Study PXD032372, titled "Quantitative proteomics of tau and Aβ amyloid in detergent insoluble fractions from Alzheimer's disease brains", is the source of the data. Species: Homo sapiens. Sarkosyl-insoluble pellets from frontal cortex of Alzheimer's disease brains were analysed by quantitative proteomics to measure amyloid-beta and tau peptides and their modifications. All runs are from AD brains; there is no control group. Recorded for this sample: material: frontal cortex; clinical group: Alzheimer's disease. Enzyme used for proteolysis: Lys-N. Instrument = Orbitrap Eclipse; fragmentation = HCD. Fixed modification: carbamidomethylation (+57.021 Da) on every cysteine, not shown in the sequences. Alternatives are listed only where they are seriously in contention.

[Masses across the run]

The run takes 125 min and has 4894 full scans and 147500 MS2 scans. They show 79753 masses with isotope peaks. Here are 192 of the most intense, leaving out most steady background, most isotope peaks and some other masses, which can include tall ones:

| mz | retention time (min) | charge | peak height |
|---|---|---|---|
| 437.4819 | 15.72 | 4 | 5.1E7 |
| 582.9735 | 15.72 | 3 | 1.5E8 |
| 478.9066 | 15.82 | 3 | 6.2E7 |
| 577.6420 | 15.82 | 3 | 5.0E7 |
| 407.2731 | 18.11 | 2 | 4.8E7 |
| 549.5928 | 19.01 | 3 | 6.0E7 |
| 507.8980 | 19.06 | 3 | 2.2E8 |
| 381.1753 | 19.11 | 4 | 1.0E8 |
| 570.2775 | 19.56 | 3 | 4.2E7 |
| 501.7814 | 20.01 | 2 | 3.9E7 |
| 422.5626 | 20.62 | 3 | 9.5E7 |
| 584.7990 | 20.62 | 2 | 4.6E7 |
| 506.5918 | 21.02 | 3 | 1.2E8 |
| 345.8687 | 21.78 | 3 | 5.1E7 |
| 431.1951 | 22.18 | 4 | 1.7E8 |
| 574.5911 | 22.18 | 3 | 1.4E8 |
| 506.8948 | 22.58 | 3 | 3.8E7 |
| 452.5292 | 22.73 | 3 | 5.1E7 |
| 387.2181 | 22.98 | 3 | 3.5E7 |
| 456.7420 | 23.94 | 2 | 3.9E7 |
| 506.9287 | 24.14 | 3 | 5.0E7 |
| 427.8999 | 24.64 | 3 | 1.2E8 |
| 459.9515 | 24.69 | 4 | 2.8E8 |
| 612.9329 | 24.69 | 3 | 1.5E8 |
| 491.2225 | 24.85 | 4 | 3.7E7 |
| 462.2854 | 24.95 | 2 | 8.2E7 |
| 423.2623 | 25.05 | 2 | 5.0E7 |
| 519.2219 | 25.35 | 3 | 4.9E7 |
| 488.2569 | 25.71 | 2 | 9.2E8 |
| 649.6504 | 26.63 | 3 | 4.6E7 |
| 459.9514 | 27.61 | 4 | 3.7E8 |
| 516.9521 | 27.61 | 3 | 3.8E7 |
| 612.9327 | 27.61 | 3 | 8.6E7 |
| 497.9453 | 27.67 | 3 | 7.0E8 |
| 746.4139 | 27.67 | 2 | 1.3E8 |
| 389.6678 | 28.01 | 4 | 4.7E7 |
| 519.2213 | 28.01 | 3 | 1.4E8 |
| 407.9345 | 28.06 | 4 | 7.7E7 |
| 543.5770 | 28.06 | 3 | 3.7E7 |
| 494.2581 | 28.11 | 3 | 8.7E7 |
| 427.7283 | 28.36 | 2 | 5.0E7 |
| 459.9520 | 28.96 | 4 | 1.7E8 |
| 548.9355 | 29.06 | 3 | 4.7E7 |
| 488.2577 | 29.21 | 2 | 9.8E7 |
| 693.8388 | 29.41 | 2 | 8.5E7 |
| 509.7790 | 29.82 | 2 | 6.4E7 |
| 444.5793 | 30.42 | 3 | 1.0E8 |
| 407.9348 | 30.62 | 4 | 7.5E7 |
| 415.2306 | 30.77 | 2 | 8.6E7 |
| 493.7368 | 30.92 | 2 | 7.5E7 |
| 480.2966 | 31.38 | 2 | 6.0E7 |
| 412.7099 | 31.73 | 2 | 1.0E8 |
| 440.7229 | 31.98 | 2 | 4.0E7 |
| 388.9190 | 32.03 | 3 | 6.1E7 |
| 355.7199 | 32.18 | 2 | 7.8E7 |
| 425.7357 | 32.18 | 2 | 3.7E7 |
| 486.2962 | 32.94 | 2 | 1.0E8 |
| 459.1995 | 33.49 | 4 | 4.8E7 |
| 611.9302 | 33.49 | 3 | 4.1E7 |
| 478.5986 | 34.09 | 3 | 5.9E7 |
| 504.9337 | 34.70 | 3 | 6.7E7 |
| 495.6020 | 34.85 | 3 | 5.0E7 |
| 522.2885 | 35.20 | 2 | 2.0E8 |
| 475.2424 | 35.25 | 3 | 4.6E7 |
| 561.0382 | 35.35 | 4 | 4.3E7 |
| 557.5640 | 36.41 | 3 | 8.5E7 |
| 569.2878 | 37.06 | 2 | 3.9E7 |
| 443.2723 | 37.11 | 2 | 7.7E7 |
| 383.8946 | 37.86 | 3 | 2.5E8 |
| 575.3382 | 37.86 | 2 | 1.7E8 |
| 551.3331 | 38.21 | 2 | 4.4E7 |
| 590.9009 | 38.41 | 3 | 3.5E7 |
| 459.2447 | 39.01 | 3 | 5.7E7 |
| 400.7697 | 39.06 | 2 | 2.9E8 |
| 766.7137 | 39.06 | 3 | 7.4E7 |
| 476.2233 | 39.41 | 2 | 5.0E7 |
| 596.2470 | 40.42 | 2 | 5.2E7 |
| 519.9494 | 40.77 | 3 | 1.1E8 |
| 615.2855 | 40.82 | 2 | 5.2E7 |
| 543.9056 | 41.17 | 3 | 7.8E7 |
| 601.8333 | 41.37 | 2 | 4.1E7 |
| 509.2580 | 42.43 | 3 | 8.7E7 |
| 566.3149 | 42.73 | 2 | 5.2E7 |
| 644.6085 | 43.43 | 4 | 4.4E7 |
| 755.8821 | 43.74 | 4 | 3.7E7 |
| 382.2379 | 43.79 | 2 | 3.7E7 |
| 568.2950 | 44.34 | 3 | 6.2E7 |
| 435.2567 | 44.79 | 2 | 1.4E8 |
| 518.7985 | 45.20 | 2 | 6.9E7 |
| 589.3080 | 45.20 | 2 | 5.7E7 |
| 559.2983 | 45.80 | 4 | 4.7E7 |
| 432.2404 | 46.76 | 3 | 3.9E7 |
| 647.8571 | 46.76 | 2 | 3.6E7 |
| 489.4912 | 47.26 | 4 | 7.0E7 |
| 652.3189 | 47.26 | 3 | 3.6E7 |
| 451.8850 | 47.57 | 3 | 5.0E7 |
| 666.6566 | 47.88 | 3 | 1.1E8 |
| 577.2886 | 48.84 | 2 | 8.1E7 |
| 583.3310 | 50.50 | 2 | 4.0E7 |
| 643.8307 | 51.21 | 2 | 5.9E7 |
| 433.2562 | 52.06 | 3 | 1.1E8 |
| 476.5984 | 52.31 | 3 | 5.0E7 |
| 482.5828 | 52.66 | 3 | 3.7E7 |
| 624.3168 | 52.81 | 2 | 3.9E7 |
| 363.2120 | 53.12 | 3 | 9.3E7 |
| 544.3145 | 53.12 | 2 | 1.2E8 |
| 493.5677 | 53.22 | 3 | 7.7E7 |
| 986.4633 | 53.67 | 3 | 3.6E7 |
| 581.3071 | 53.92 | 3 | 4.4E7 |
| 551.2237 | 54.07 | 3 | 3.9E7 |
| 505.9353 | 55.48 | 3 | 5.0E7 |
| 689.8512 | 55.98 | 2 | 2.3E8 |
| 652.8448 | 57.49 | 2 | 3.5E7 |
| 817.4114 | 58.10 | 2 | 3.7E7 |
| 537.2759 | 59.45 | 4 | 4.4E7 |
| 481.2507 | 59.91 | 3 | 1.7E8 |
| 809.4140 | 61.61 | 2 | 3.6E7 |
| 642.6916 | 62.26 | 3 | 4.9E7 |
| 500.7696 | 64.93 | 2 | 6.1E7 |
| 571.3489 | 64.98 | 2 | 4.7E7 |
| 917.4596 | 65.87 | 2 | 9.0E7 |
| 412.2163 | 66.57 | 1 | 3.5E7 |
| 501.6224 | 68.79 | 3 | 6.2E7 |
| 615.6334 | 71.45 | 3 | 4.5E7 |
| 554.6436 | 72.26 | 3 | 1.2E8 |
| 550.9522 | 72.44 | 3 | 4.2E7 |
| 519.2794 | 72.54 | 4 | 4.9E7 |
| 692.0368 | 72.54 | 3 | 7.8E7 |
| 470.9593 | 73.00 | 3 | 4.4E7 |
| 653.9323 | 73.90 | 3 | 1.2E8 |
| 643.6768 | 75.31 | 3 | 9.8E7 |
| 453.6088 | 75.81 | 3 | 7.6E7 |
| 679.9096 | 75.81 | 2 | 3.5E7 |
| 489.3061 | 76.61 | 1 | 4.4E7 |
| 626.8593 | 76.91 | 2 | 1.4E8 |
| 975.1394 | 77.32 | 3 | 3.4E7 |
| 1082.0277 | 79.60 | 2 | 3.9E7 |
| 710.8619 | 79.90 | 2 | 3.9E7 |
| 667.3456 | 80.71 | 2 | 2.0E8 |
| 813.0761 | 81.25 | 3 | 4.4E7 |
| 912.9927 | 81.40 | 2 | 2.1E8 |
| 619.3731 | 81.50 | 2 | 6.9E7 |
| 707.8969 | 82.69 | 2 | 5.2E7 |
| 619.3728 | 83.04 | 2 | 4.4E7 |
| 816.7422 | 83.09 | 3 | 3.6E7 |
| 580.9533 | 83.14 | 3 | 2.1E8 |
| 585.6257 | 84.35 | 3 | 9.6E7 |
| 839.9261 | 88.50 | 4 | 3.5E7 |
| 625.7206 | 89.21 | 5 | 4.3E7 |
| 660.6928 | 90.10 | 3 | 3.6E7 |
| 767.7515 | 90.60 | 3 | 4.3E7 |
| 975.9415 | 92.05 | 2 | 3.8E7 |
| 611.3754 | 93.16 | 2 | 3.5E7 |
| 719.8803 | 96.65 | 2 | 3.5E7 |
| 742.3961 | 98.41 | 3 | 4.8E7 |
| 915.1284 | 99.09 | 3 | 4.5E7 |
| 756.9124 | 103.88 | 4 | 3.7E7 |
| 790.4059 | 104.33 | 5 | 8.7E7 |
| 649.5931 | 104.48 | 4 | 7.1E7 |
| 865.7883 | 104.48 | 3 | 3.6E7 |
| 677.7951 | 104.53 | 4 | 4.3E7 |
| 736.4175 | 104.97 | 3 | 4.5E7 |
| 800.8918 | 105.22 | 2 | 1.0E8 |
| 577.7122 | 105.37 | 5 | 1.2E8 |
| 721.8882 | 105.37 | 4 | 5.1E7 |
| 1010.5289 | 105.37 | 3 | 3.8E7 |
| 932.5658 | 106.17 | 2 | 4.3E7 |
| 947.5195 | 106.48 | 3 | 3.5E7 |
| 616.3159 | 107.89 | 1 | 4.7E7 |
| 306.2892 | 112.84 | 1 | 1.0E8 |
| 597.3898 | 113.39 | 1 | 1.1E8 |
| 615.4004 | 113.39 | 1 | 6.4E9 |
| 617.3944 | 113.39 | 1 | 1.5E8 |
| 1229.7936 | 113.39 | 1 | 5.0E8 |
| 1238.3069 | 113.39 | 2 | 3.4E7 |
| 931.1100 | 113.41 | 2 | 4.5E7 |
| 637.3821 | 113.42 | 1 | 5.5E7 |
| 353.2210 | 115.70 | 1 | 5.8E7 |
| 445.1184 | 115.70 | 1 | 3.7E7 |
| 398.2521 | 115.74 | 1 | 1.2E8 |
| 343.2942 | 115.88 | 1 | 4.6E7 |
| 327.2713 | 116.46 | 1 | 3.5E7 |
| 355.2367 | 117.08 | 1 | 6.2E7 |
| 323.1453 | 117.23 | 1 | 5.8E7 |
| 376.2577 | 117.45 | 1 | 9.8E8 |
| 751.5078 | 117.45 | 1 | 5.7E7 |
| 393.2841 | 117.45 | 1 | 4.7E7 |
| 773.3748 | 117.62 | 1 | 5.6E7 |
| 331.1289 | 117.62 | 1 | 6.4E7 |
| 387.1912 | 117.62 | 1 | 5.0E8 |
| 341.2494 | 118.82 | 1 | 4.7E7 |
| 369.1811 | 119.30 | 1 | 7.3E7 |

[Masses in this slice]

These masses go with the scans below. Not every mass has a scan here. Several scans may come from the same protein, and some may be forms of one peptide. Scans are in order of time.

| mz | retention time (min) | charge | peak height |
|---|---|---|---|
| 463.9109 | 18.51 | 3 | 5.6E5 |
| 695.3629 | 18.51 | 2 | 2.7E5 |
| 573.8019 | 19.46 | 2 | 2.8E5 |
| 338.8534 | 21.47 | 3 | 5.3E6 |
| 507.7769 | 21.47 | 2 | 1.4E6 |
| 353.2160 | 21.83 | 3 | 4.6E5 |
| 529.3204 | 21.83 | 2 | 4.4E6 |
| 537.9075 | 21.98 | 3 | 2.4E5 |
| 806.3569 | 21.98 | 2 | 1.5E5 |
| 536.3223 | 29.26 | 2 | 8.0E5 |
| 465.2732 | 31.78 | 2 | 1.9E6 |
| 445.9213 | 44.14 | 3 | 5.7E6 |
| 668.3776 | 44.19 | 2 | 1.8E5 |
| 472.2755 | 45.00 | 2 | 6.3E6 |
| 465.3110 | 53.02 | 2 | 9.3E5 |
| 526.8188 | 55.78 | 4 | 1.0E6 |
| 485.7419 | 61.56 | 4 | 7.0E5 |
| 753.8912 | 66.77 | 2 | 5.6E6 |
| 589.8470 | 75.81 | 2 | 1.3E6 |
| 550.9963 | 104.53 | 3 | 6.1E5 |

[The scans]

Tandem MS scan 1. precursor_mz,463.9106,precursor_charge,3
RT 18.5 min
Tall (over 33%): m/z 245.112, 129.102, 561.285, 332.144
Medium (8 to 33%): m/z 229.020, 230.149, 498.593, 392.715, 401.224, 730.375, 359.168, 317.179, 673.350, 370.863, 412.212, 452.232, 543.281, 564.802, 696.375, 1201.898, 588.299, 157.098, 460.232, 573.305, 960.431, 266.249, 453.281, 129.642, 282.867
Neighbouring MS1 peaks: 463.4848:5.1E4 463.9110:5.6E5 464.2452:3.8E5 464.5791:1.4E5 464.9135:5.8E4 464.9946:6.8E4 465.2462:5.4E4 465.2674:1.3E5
Fragment ions: 245.11 = y2; 332.14 = y3; 460.23 = y4; 561.29 = y5; 673.35 = b6; 730.38 = b7; 573.31 = b11++; 543.28 = y5-H2O; 453.28 = b4-H2O; 564.80 = b11-NH3++; 129.10 = int(GV-CO); 157.10 = int(GV); 230.15 = int(TK); 317.18 = int(TKS)
Peptide call: KDKVSDGVTKSPE [confident]
Source protein: Microtubule-associated protein 2 (MAP2, P11137)

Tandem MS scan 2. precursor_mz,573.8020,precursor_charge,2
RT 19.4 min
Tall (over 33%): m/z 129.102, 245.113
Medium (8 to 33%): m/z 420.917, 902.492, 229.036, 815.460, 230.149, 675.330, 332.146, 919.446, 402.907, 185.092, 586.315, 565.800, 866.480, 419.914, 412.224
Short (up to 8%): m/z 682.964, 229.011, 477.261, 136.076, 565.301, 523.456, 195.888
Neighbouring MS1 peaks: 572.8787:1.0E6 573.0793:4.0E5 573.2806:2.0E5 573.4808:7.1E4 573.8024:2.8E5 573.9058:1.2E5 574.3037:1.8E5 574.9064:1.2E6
Fragment ions: 245.11 = y2; 332.15 = y3; 919.45 = y9; 586.32 = b6; 815.46 = b8; 902.49 = b9; 412.22 = b4-H2O
Peptide call: KVSDGVTKSPE [fairly confident]
Source protein: Microtubule-associated protein 2 (MAP2, P11137)

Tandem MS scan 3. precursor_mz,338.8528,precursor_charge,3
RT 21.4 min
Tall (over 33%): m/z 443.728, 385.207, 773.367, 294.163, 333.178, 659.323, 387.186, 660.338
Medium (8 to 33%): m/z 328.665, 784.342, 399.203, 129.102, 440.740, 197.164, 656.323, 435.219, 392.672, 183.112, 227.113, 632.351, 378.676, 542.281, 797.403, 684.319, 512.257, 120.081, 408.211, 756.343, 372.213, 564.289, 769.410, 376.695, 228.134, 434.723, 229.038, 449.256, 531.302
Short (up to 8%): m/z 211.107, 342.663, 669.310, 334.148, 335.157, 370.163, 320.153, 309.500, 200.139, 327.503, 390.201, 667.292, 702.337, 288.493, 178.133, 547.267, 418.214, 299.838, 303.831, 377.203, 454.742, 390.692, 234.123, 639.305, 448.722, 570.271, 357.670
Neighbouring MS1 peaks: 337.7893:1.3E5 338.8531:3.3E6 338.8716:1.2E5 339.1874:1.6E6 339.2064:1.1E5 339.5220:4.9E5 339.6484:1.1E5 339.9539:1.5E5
Fragment ions: 227.11 = y2; 512.26 = y4; 659.32 = y5; 773.37 = y6; 387.19 = y6++; 443.73 = y7++; 756.34 = y6-NH3; 378.68 = y6-NH3++; 434.72 = y7-H2O++; 435.22 = y7-NH3++; 454.74 = b7-NH3++; 333.18 = p-NH3+++; 200.14 = int(LN-CO); 228.13 = int(LN); 531.30 = int(LNFR); 120.08 = immonium F
Peptide call: KLNFREHA [confident]
Source protein: Microtubule-associated protein 2 (MAP2, P11137)

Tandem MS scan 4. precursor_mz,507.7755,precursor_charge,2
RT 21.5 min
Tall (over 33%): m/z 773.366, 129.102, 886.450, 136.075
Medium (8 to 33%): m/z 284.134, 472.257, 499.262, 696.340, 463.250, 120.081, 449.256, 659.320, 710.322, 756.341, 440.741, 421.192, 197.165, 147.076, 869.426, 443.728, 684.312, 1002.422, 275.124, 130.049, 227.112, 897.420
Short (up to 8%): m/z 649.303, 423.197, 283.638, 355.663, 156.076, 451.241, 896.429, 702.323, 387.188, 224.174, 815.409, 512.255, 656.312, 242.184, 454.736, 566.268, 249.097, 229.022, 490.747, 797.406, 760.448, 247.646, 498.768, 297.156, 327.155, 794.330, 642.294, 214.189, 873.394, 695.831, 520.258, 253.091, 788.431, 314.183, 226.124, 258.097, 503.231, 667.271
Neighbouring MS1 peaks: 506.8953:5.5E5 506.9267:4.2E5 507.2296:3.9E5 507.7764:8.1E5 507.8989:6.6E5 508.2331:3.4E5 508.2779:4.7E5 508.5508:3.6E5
Same neutral mass as scan 3, at another charge and at about the same time. Shared peaks include that scan's y2, y4, y5, y6, y6++ and y7++.
Fragment ions: 227.11 = y2; 512.26 = y4; 659.32 = y5; 773.37 = y6; 387.19 = y6++; 886.45 = y7; 443.73 = y7++; 242.18 = b2; 788.43 = b6; 463.25 = b7++; 642.29 = y5-NH3; 756.34 = y6-NH3; 869.43 = y7-NH3; 224.17 = b2-H2O; 454.74 = b7-NH3++; 214.19 = a2; 498.77 = p-H2O++; 499.26 = p-NH3++; 120.08 = immonium F
Peptide call: KLNFREHA [confident]
Source protein: Microtubule-associated protein 2 (MAP2, P11137)

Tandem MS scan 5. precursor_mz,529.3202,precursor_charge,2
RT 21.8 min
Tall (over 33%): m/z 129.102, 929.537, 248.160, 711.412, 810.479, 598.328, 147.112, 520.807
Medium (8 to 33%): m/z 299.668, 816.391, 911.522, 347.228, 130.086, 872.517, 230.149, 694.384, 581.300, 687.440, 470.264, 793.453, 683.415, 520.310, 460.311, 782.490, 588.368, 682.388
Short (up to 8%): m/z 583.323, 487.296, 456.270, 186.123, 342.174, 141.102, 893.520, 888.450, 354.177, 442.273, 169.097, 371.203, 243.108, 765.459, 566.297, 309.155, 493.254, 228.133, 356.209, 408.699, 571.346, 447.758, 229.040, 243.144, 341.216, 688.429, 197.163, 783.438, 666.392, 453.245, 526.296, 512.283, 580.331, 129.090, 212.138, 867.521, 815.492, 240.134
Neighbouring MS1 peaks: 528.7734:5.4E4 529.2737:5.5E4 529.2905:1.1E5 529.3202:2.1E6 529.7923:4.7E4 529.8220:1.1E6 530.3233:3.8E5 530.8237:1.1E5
Fragment ions: 147.11 = y1; 248.16 = y2; 347.23 = y3; 460.31 = y4; 588.37 = y5; 687.44 = y6; 815.49 = y7; 872.52 = y8; 929.54 = y9; 186.12 = b2; 243.14 = b3; 371.20 = b4; 598.33 = b6; 299.67 = b6++; 711.41 = b7; 356.21 = b7++; 810.48 = b8; 911.52 = b9; 456.27 = b9++; 129.10 = y1-H2O; 130.09 = y1-NH3; 230.15 = y2-H2O; 571.35 = y5-NH3; 169.10 = b2-NH3; 354.18 = b4-NH3; 453.25 = b5-NH3; 581.30 = b6-NH3; 694.38 = b7-NH3; 793.45 = b8-NH3; 893.52 = b9-H2O; 447.76 = b9-NH3++; 683.42 = a7; 782.49 = a8; 520.31 = p-H2O++; 520.81 = p-NH3++; 228.13 = int(QV); 243.11 = int(GGQ); 341.22 = int(VQI); 342.17 = int(GGQV)
Peptide call: KGGQVQIVTK [confident]
Source protein: Microtubule-associated protein 2 (MAP2, P11137)

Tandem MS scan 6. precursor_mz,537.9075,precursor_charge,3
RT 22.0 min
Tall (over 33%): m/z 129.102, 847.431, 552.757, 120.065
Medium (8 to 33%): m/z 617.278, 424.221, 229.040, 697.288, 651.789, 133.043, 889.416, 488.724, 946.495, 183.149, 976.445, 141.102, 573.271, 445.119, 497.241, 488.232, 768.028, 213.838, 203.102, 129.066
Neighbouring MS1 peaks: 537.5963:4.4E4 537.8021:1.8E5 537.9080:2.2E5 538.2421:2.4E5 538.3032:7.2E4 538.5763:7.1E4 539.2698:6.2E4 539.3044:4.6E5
Fragment ions: 120.07 = y1; 889.42 = b7; 976.45 = b8; 488.72 = b8++; 552.76 = b9++; 617.28 = b10++; 697.29 = b11++; 133.04 = immonium C(cam)
Peptide call: KLRSDCESQECVT [confident]
Source protein: LanC-like protein 2 (LANCL2, Q9NS86)

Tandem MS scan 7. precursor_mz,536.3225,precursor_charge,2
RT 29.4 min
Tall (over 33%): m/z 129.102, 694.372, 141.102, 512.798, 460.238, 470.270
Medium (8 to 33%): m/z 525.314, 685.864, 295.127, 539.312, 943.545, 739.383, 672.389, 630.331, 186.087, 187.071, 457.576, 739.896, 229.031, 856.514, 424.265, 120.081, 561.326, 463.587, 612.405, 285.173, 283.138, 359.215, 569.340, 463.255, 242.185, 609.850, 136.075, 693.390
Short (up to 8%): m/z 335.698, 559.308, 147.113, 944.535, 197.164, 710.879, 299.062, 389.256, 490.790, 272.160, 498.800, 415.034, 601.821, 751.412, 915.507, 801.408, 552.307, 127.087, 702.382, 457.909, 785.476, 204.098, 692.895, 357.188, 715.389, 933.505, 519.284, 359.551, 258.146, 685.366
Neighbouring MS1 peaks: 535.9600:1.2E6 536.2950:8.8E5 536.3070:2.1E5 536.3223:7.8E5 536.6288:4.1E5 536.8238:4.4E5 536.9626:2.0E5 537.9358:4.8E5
Fragment ions: 147.11 = y1; 460.24 = y4; 559.31 = y5; 672.39 = y6; 785.48 = y7; 856.51 = y8; 943.55 = y9; 612.41 = b6; 129.10 = y1-H2O; 258.15 = y2-H2O
Peptide call: KSAILVPSEK [fairly confident]
Source protein: Microtubule-associated protein 2 (MAP2, P11137)

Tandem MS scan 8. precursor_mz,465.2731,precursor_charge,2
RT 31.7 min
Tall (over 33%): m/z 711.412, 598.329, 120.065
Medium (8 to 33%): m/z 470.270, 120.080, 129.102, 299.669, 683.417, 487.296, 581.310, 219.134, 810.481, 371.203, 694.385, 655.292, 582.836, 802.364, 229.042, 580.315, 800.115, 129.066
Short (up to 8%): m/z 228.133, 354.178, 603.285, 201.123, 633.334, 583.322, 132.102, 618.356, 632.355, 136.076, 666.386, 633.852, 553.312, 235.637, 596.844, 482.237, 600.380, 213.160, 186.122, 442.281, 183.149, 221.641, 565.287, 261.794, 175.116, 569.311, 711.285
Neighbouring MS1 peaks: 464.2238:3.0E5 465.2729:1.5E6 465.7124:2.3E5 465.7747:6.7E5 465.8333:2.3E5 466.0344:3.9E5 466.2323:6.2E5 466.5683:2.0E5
Against scan 5, the neutral mass is about 128.09 Da lighter. Recurring here: scan 5's b2, b4, b6, b6++, b7 and b8. Shifted by that mass: that scan's y2 to 120.07 (y1 here), y3 to 219.13 (y2 here).
Fragment ions: 120.07 = y1; 219.13 = y2; 186.12 = b2; 371.20 = b4; 470.27 = b5; 235.64 = b5++; 598.33 = b6; 299.67 = b6++; 711.41 = b7; 810.48 = b8; 201.12 = y2-H2O; 354.18 = b4-NH3; 580.32 = b6-H2O; 694.39 = b7-NH3; 683.42 = a7; 213.16 = int(IV); 228.13 = int(QV)
Peptide call: KGGQVQIVT [confident]
Source protein: Microtubule-associated protein 2 (MAP2, P11137)

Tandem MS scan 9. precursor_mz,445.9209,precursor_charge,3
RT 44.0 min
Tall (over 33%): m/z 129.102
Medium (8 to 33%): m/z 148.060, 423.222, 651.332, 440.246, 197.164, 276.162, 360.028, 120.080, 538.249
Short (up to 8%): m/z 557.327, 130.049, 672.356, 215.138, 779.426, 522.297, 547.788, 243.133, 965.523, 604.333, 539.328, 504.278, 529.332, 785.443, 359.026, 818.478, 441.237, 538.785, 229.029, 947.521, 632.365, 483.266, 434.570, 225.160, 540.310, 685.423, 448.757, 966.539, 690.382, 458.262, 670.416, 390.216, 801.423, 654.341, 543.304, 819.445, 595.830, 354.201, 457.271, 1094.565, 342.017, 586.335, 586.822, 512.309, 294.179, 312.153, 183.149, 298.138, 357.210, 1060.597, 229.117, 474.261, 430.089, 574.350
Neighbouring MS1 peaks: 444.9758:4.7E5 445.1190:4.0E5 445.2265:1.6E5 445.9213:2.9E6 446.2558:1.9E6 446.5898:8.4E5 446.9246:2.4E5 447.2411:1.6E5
Fragment ions: 148.06 = y1; 423.22 = y3; 538.25 = y4; 651.33 = y5; 779.43 = y6; 390.22 = y6++; 965.52 = y8; 483.27 = y8++; 1094.57 = y9; 547.79 = y9++; 604.33 = y10++; 458.26 = b4; 557.33 = b5; 685.42 = b6; 457.27 = b8++; 1060.60 = b9; 130.05 = y1-H2O; 947.52 = y8-H2O; 474.26 = y8-H2O++; 538.79 = y9-H2O++; 225.16 = b2-NH3; 354.20 = b3-NH3; 441.24 = b4-NH3; 448.76 = b8-NH3++; 522.30 = b9-NH3++; 586.34 = b10-NH3++; 529.33 = a5; 440.25 = p-NH3+++; 215.14 = int(IE-CO); 229.12 = int(LD); 243.13 = int(IE); 357.21 = int(KLD); 504.28 = int(KLDF); 120.08 = immonium F
Peptide call: KIESVKLDFKE [confident]
Source protein: Microtubule-associated protein 2 (MAP2, P11137)

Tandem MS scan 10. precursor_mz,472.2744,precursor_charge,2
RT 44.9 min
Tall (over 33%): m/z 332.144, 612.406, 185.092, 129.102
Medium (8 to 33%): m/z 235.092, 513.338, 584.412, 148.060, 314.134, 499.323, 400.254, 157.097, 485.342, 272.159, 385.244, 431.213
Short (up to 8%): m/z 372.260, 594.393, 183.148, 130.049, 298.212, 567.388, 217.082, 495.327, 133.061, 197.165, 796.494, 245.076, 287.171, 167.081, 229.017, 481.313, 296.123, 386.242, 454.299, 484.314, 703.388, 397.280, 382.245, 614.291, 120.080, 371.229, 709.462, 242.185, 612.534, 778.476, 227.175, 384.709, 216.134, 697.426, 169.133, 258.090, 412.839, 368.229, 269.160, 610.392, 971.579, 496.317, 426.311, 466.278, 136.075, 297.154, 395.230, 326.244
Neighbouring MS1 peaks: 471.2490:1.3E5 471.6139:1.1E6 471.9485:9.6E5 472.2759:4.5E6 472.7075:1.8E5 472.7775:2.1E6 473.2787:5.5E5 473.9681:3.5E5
Compared with scan 7, the neutral mass is about 128.10 Da lighter. Shared peaks include scan 7's b6. Moved by the same mass: scan 7's y4 to 332.14 (y3 here), y5 to 431.21 (y4 here).
Fragment ions: 148.06 = y1; 235.09 = y2; 332.14 = y3; 431.21 = y4; 216.13 = b2; 287.17 = b3; 400.25 = b4; 513.34 = b5; 612.41 = b6; 709.46 = b7; 796.49 = b8; 130.05 = y1-H2O; 217.08 = y2-H2O; 314.13 = y3-H2O; 269.16 = b3-H2O; 382.25 = b4-H2O; 495.33 = b5-H2O; 594.39 = b6-H2O; 778.48 = b8-H2O; 372.26 = a4; 485.34 = a5; 584.41 = a6; 157.10 = int(PS-CO); 167.08 = int(PS-H2O); 185.09 = int(PS); 227.18 = int(IL); 272.16 = int(SAI); 298.21 = int(AIL); 326.24 = int(ILV); 385.24 = int(SAIL); 397.28 = int(AILV)
Peptide call: KSAILVPSE [confident]
Source protein: Microtubule-associated protein 2 (MAP2, P11137)

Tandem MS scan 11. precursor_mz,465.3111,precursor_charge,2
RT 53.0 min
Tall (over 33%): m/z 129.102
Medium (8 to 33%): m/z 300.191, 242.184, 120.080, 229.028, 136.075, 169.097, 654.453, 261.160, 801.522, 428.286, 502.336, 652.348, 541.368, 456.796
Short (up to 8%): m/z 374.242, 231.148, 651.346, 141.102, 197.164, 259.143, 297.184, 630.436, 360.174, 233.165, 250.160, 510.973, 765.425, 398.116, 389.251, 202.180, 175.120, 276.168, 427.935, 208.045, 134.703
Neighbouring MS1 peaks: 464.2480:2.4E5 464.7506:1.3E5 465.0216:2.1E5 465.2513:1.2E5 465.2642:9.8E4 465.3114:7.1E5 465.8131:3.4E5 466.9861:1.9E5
Fragment ions: 300.19 = y3; 428.29 = y4; 541.37 = y5; 654.45 = y6; 801.52 = y7; 276.17 = b2; 389.25 = b3; 502.34 = b4; 630.44 = b5; 259.14 = b2-NH3; 456.80 = p-NH3++; 374.24 = int(FIL); 120.08 = immonium F
Peptide call: KFILKPAI [confident]
Source protein: Microtubule-associated protein 2 (MAP2, P11137)

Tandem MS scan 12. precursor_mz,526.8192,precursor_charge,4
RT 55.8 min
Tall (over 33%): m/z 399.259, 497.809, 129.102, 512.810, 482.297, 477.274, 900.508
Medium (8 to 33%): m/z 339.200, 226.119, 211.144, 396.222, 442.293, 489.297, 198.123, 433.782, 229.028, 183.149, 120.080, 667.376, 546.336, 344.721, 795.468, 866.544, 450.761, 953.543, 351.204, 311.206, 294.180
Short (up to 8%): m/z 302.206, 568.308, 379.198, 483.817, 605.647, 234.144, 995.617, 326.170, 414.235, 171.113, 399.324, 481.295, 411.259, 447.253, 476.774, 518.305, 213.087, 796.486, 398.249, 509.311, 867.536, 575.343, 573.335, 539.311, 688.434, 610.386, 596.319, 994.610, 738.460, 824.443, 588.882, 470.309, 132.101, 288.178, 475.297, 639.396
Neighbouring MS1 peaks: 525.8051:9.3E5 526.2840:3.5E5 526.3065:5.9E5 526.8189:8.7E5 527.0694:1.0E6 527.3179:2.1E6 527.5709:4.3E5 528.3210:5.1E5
Fragment ions: 234.14 = y2; 447.25 = y4; 575.34 = y5; 288.18 = y5++; 688.43 = y6; 344.72 = y6++; 900.51 = y8; 450.76 = y8++; 866.54 = b7; 433.78 = b7++; 994.61 = b8; 497.81 = b8++; 546.34 = b9++; 120.08 = b2-H2O++; 509.31 = b4-NH3; 489.30 = b8-NH3++; 326.17 = int(LPD); 339.20 = int(QPL); 398.25 = int(QLR); 470.31 = int(KNVK); 568.31 = int(PDLKN); 667.38 = int(PDLKNV)
Peptide call: KQLRLINQPLPDLKNVKS [fairly confident]
Source protein: Microtubule-associated protein 2 (MAP2, P11137)

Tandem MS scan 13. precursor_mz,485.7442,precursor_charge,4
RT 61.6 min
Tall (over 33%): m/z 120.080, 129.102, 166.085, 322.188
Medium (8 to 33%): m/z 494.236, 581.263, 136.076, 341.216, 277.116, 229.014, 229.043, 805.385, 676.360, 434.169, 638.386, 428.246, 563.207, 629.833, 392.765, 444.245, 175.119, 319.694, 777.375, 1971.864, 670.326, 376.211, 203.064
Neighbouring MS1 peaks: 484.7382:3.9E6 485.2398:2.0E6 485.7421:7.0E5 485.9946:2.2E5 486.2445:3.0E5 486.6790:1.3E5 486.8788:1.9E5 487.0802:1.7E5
Fragment ions: 175.12 = y1; 322.19 = y2; 494.24 = y4; 581.26 = y5; 629.83 = b11++; 120.08 = immonium F
Peptide call: KTDLEKDIISDTSGDFR [fairly confident]
Source protein: Annexin A2 (ANXA2, P07355) (or a close relative)

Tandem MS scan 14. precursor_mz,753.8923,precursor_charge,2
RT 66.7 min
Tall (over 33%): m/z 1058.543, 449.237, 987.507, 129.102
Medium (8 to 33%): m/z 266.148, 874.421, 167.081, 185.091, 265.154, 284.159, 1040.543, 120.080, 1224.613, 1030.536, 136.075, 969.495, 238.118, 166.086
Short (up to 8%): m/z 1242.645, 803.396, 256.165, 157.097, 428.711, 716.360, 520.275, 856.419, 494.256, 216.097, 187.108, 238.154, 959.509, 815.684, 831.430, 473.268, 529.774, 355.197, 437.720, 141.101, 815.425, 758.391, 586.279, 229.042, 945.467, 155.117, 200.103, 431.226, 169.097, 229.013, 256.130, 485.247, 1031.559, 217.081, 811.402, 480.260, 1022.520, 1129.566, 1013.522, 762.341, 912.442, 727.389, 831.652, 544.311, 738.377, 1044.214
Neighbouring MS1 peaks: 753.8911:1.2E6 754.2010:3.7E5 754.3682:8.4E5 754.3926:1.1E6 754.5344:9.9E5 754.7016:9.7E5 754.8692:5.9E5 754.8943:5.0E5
Fragment ions: 166.09 = y1; 265.15 = y2; 449.24 = y4; 520.28 = y5; 473.27 = b5; 716.36 = b8; 803.40 = b9; 874.42 = b10; 437.72 = b10++; 987.51 = b11; 494.26 = b11++; 1058.54 = b12; 529.77 = b12++; 431.23 = y4-H2O; 856.42 = b10-H2O; 428.71 = b10-H2O++; 969.50 = b11-H2O; 485.25 = b11-H2O++; 1040.54 = b12-H2O; 1224.61 = b14-H2O; 959.51 = a11; 141.10 = int(AP-CO); 157.10 = int(PS-CO); 167.08 = int(PS-H2O); 169.10 = int(AP); 185.09 = int(PS); 187.11 = int(SV); 200.10 = int(AAG); 217.08 = int(ES); 238.12 = int(APS-H2O); 256.13 = int(APS); 256.17 = int(ALA); 266.15 = int(PSV-H2O); 284.16 = int(PSV); 355.20 = int(APSV); 120.08 = immonium F
Peptide call: KTTAAGGESALAPSVF [confident]
Source protein: Microtubule-associated protein 2 (MAP2, P11137)

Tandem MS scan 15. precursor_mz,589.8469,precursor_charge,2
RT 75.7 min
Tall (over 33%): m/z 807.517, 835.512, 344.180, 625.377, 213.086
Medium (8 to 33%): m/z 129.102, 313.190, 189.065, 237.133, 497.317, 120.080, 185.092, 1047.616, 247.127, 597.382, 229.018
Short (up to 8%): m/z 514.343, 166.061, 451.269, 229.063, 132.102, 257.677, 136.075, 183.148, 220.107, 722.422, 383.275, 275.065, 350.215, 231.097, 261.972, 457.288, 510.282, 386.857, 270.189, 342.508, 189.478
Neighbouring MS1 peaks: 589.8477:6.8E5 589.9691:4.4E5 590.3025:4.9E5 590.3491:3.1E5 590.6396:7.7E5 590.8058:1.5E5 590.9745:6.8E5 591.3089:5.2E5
Fragment ions: 132.10 = y1; 247.13 = y2; 344.18 = y3; 270.19 = b2; 383.28 = b3; 497.32 = b4; 625.38 = b5; 313.19 = b5++; 722.42 = b6; 835.51 = b7; 597.38 = a5; 807.52 = a7; 185.09 = int(PD-CO); 213.09 = int(PD)
Peptide call: RLINQPLPDL [confident]
Source protein: Microtubule-associated protein 2 (MAP2, P11137)

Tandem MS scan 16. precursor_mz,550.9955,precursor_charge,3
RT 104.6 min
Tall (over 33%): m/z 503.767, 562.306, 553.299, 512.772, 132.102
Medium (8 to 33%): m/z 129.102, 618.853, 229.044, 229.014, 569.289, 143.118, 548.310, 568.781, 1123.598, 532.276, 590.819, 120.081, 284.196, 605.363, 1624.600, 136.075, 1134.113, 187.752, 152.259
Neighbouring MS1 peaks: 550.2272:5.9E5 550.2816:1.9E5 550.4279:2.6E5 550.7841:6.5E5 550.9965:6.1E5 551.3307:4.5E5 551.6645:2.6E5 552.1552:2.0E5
Fragment ions: 132.10 = y1; 512.77 = b10++; 1123.60 = b11; 562.31 = b11++; 618.85 = b12++; 284.20 = y3-H2O; 503.77 = b10-H2O++; 553.30 = b11-H2O++
Peptide call: KSALSGHLETVILGLL [fairly confident]
Source protein: Annexin A2 (ANXA2, P07355) (or a close relative)

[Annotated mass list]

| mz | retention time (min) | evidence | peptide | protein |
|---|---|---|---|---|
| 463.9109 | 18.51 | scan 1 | KDKVSDGVTKSPE | MAP2 |
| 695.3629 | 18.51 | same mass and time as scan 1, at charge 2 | KDKVSDGVTKSPE | MAP2 |
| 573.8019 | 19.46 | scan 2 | KVSDGVTKSPE | MAP2 |
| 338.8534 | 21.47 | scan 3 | KLNFREHA | MAP2 |
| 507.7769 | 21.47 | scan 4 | KLNFREHA | MAP2 |
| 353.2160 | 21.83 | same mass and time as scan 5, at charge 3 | KGGQVQIVTK | MAP2 |
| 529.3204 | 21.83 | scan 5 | KGGQVQIVTK | MAP2 |
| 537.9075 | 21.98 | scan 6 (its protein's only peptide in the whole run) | KLRSDCESQECVT | LANCL2 (rests on one peptide) |
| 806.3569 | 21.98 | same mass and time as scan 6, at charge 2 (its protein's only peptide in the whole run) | KLRSDCESQECVT | LANCL2 (rests on one peptide) |
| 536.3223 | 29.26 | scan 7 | KSAILVPSEK | MAP2 |
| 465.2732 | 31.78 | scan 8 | KGGQVQIVT | MAP2 |
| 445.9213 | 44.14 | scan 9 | KIESVKLDFKE | MAP2 |
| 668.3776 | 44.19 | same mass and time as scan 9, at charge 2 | KIESVKLDFKE | MAP2 |
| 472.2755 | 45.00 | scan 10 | KSAILVPSE | MAP2 |
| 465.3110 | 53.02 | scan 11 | KFILKPAI | MAP2 |
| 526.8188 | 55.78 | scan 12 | KQLRLINQPLPDLKNVKS | MAP2 |
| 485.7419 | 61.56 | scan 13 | KTDLEKDIISDTSGDFR | ANXA2 (or a close relative) |
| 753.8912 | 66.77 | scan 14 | KTTAAGGESALAPSVF | MAP2 |
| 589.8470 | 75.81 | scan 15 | RLINQPLPDL | MAP2 |
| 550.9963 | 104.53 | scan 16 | KSALSGHLETVILGLL | ANXA2 (or a close relative) |

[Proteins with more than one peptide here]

- Scans 1, 2, 3, 4, 5, 7, 8, 9, 10, 11, 12, 14 and 15: 12 peptides of Microtubule-associated protein 2 (MAP2, P11137). These scans cover residues 1484-1491, 1505-1520, 1524-1536, 1633-1642, 1658-1675, 1688-1697, 1724-1734 and 1761-1768 of its 1827 residues.
- Scans 13 and 16: 2 peptides of Annexin A2 (ANXA2, P07355). These scans cover residues 88-103 and 152-168 of its 339 residues. Each could also come from a close relative.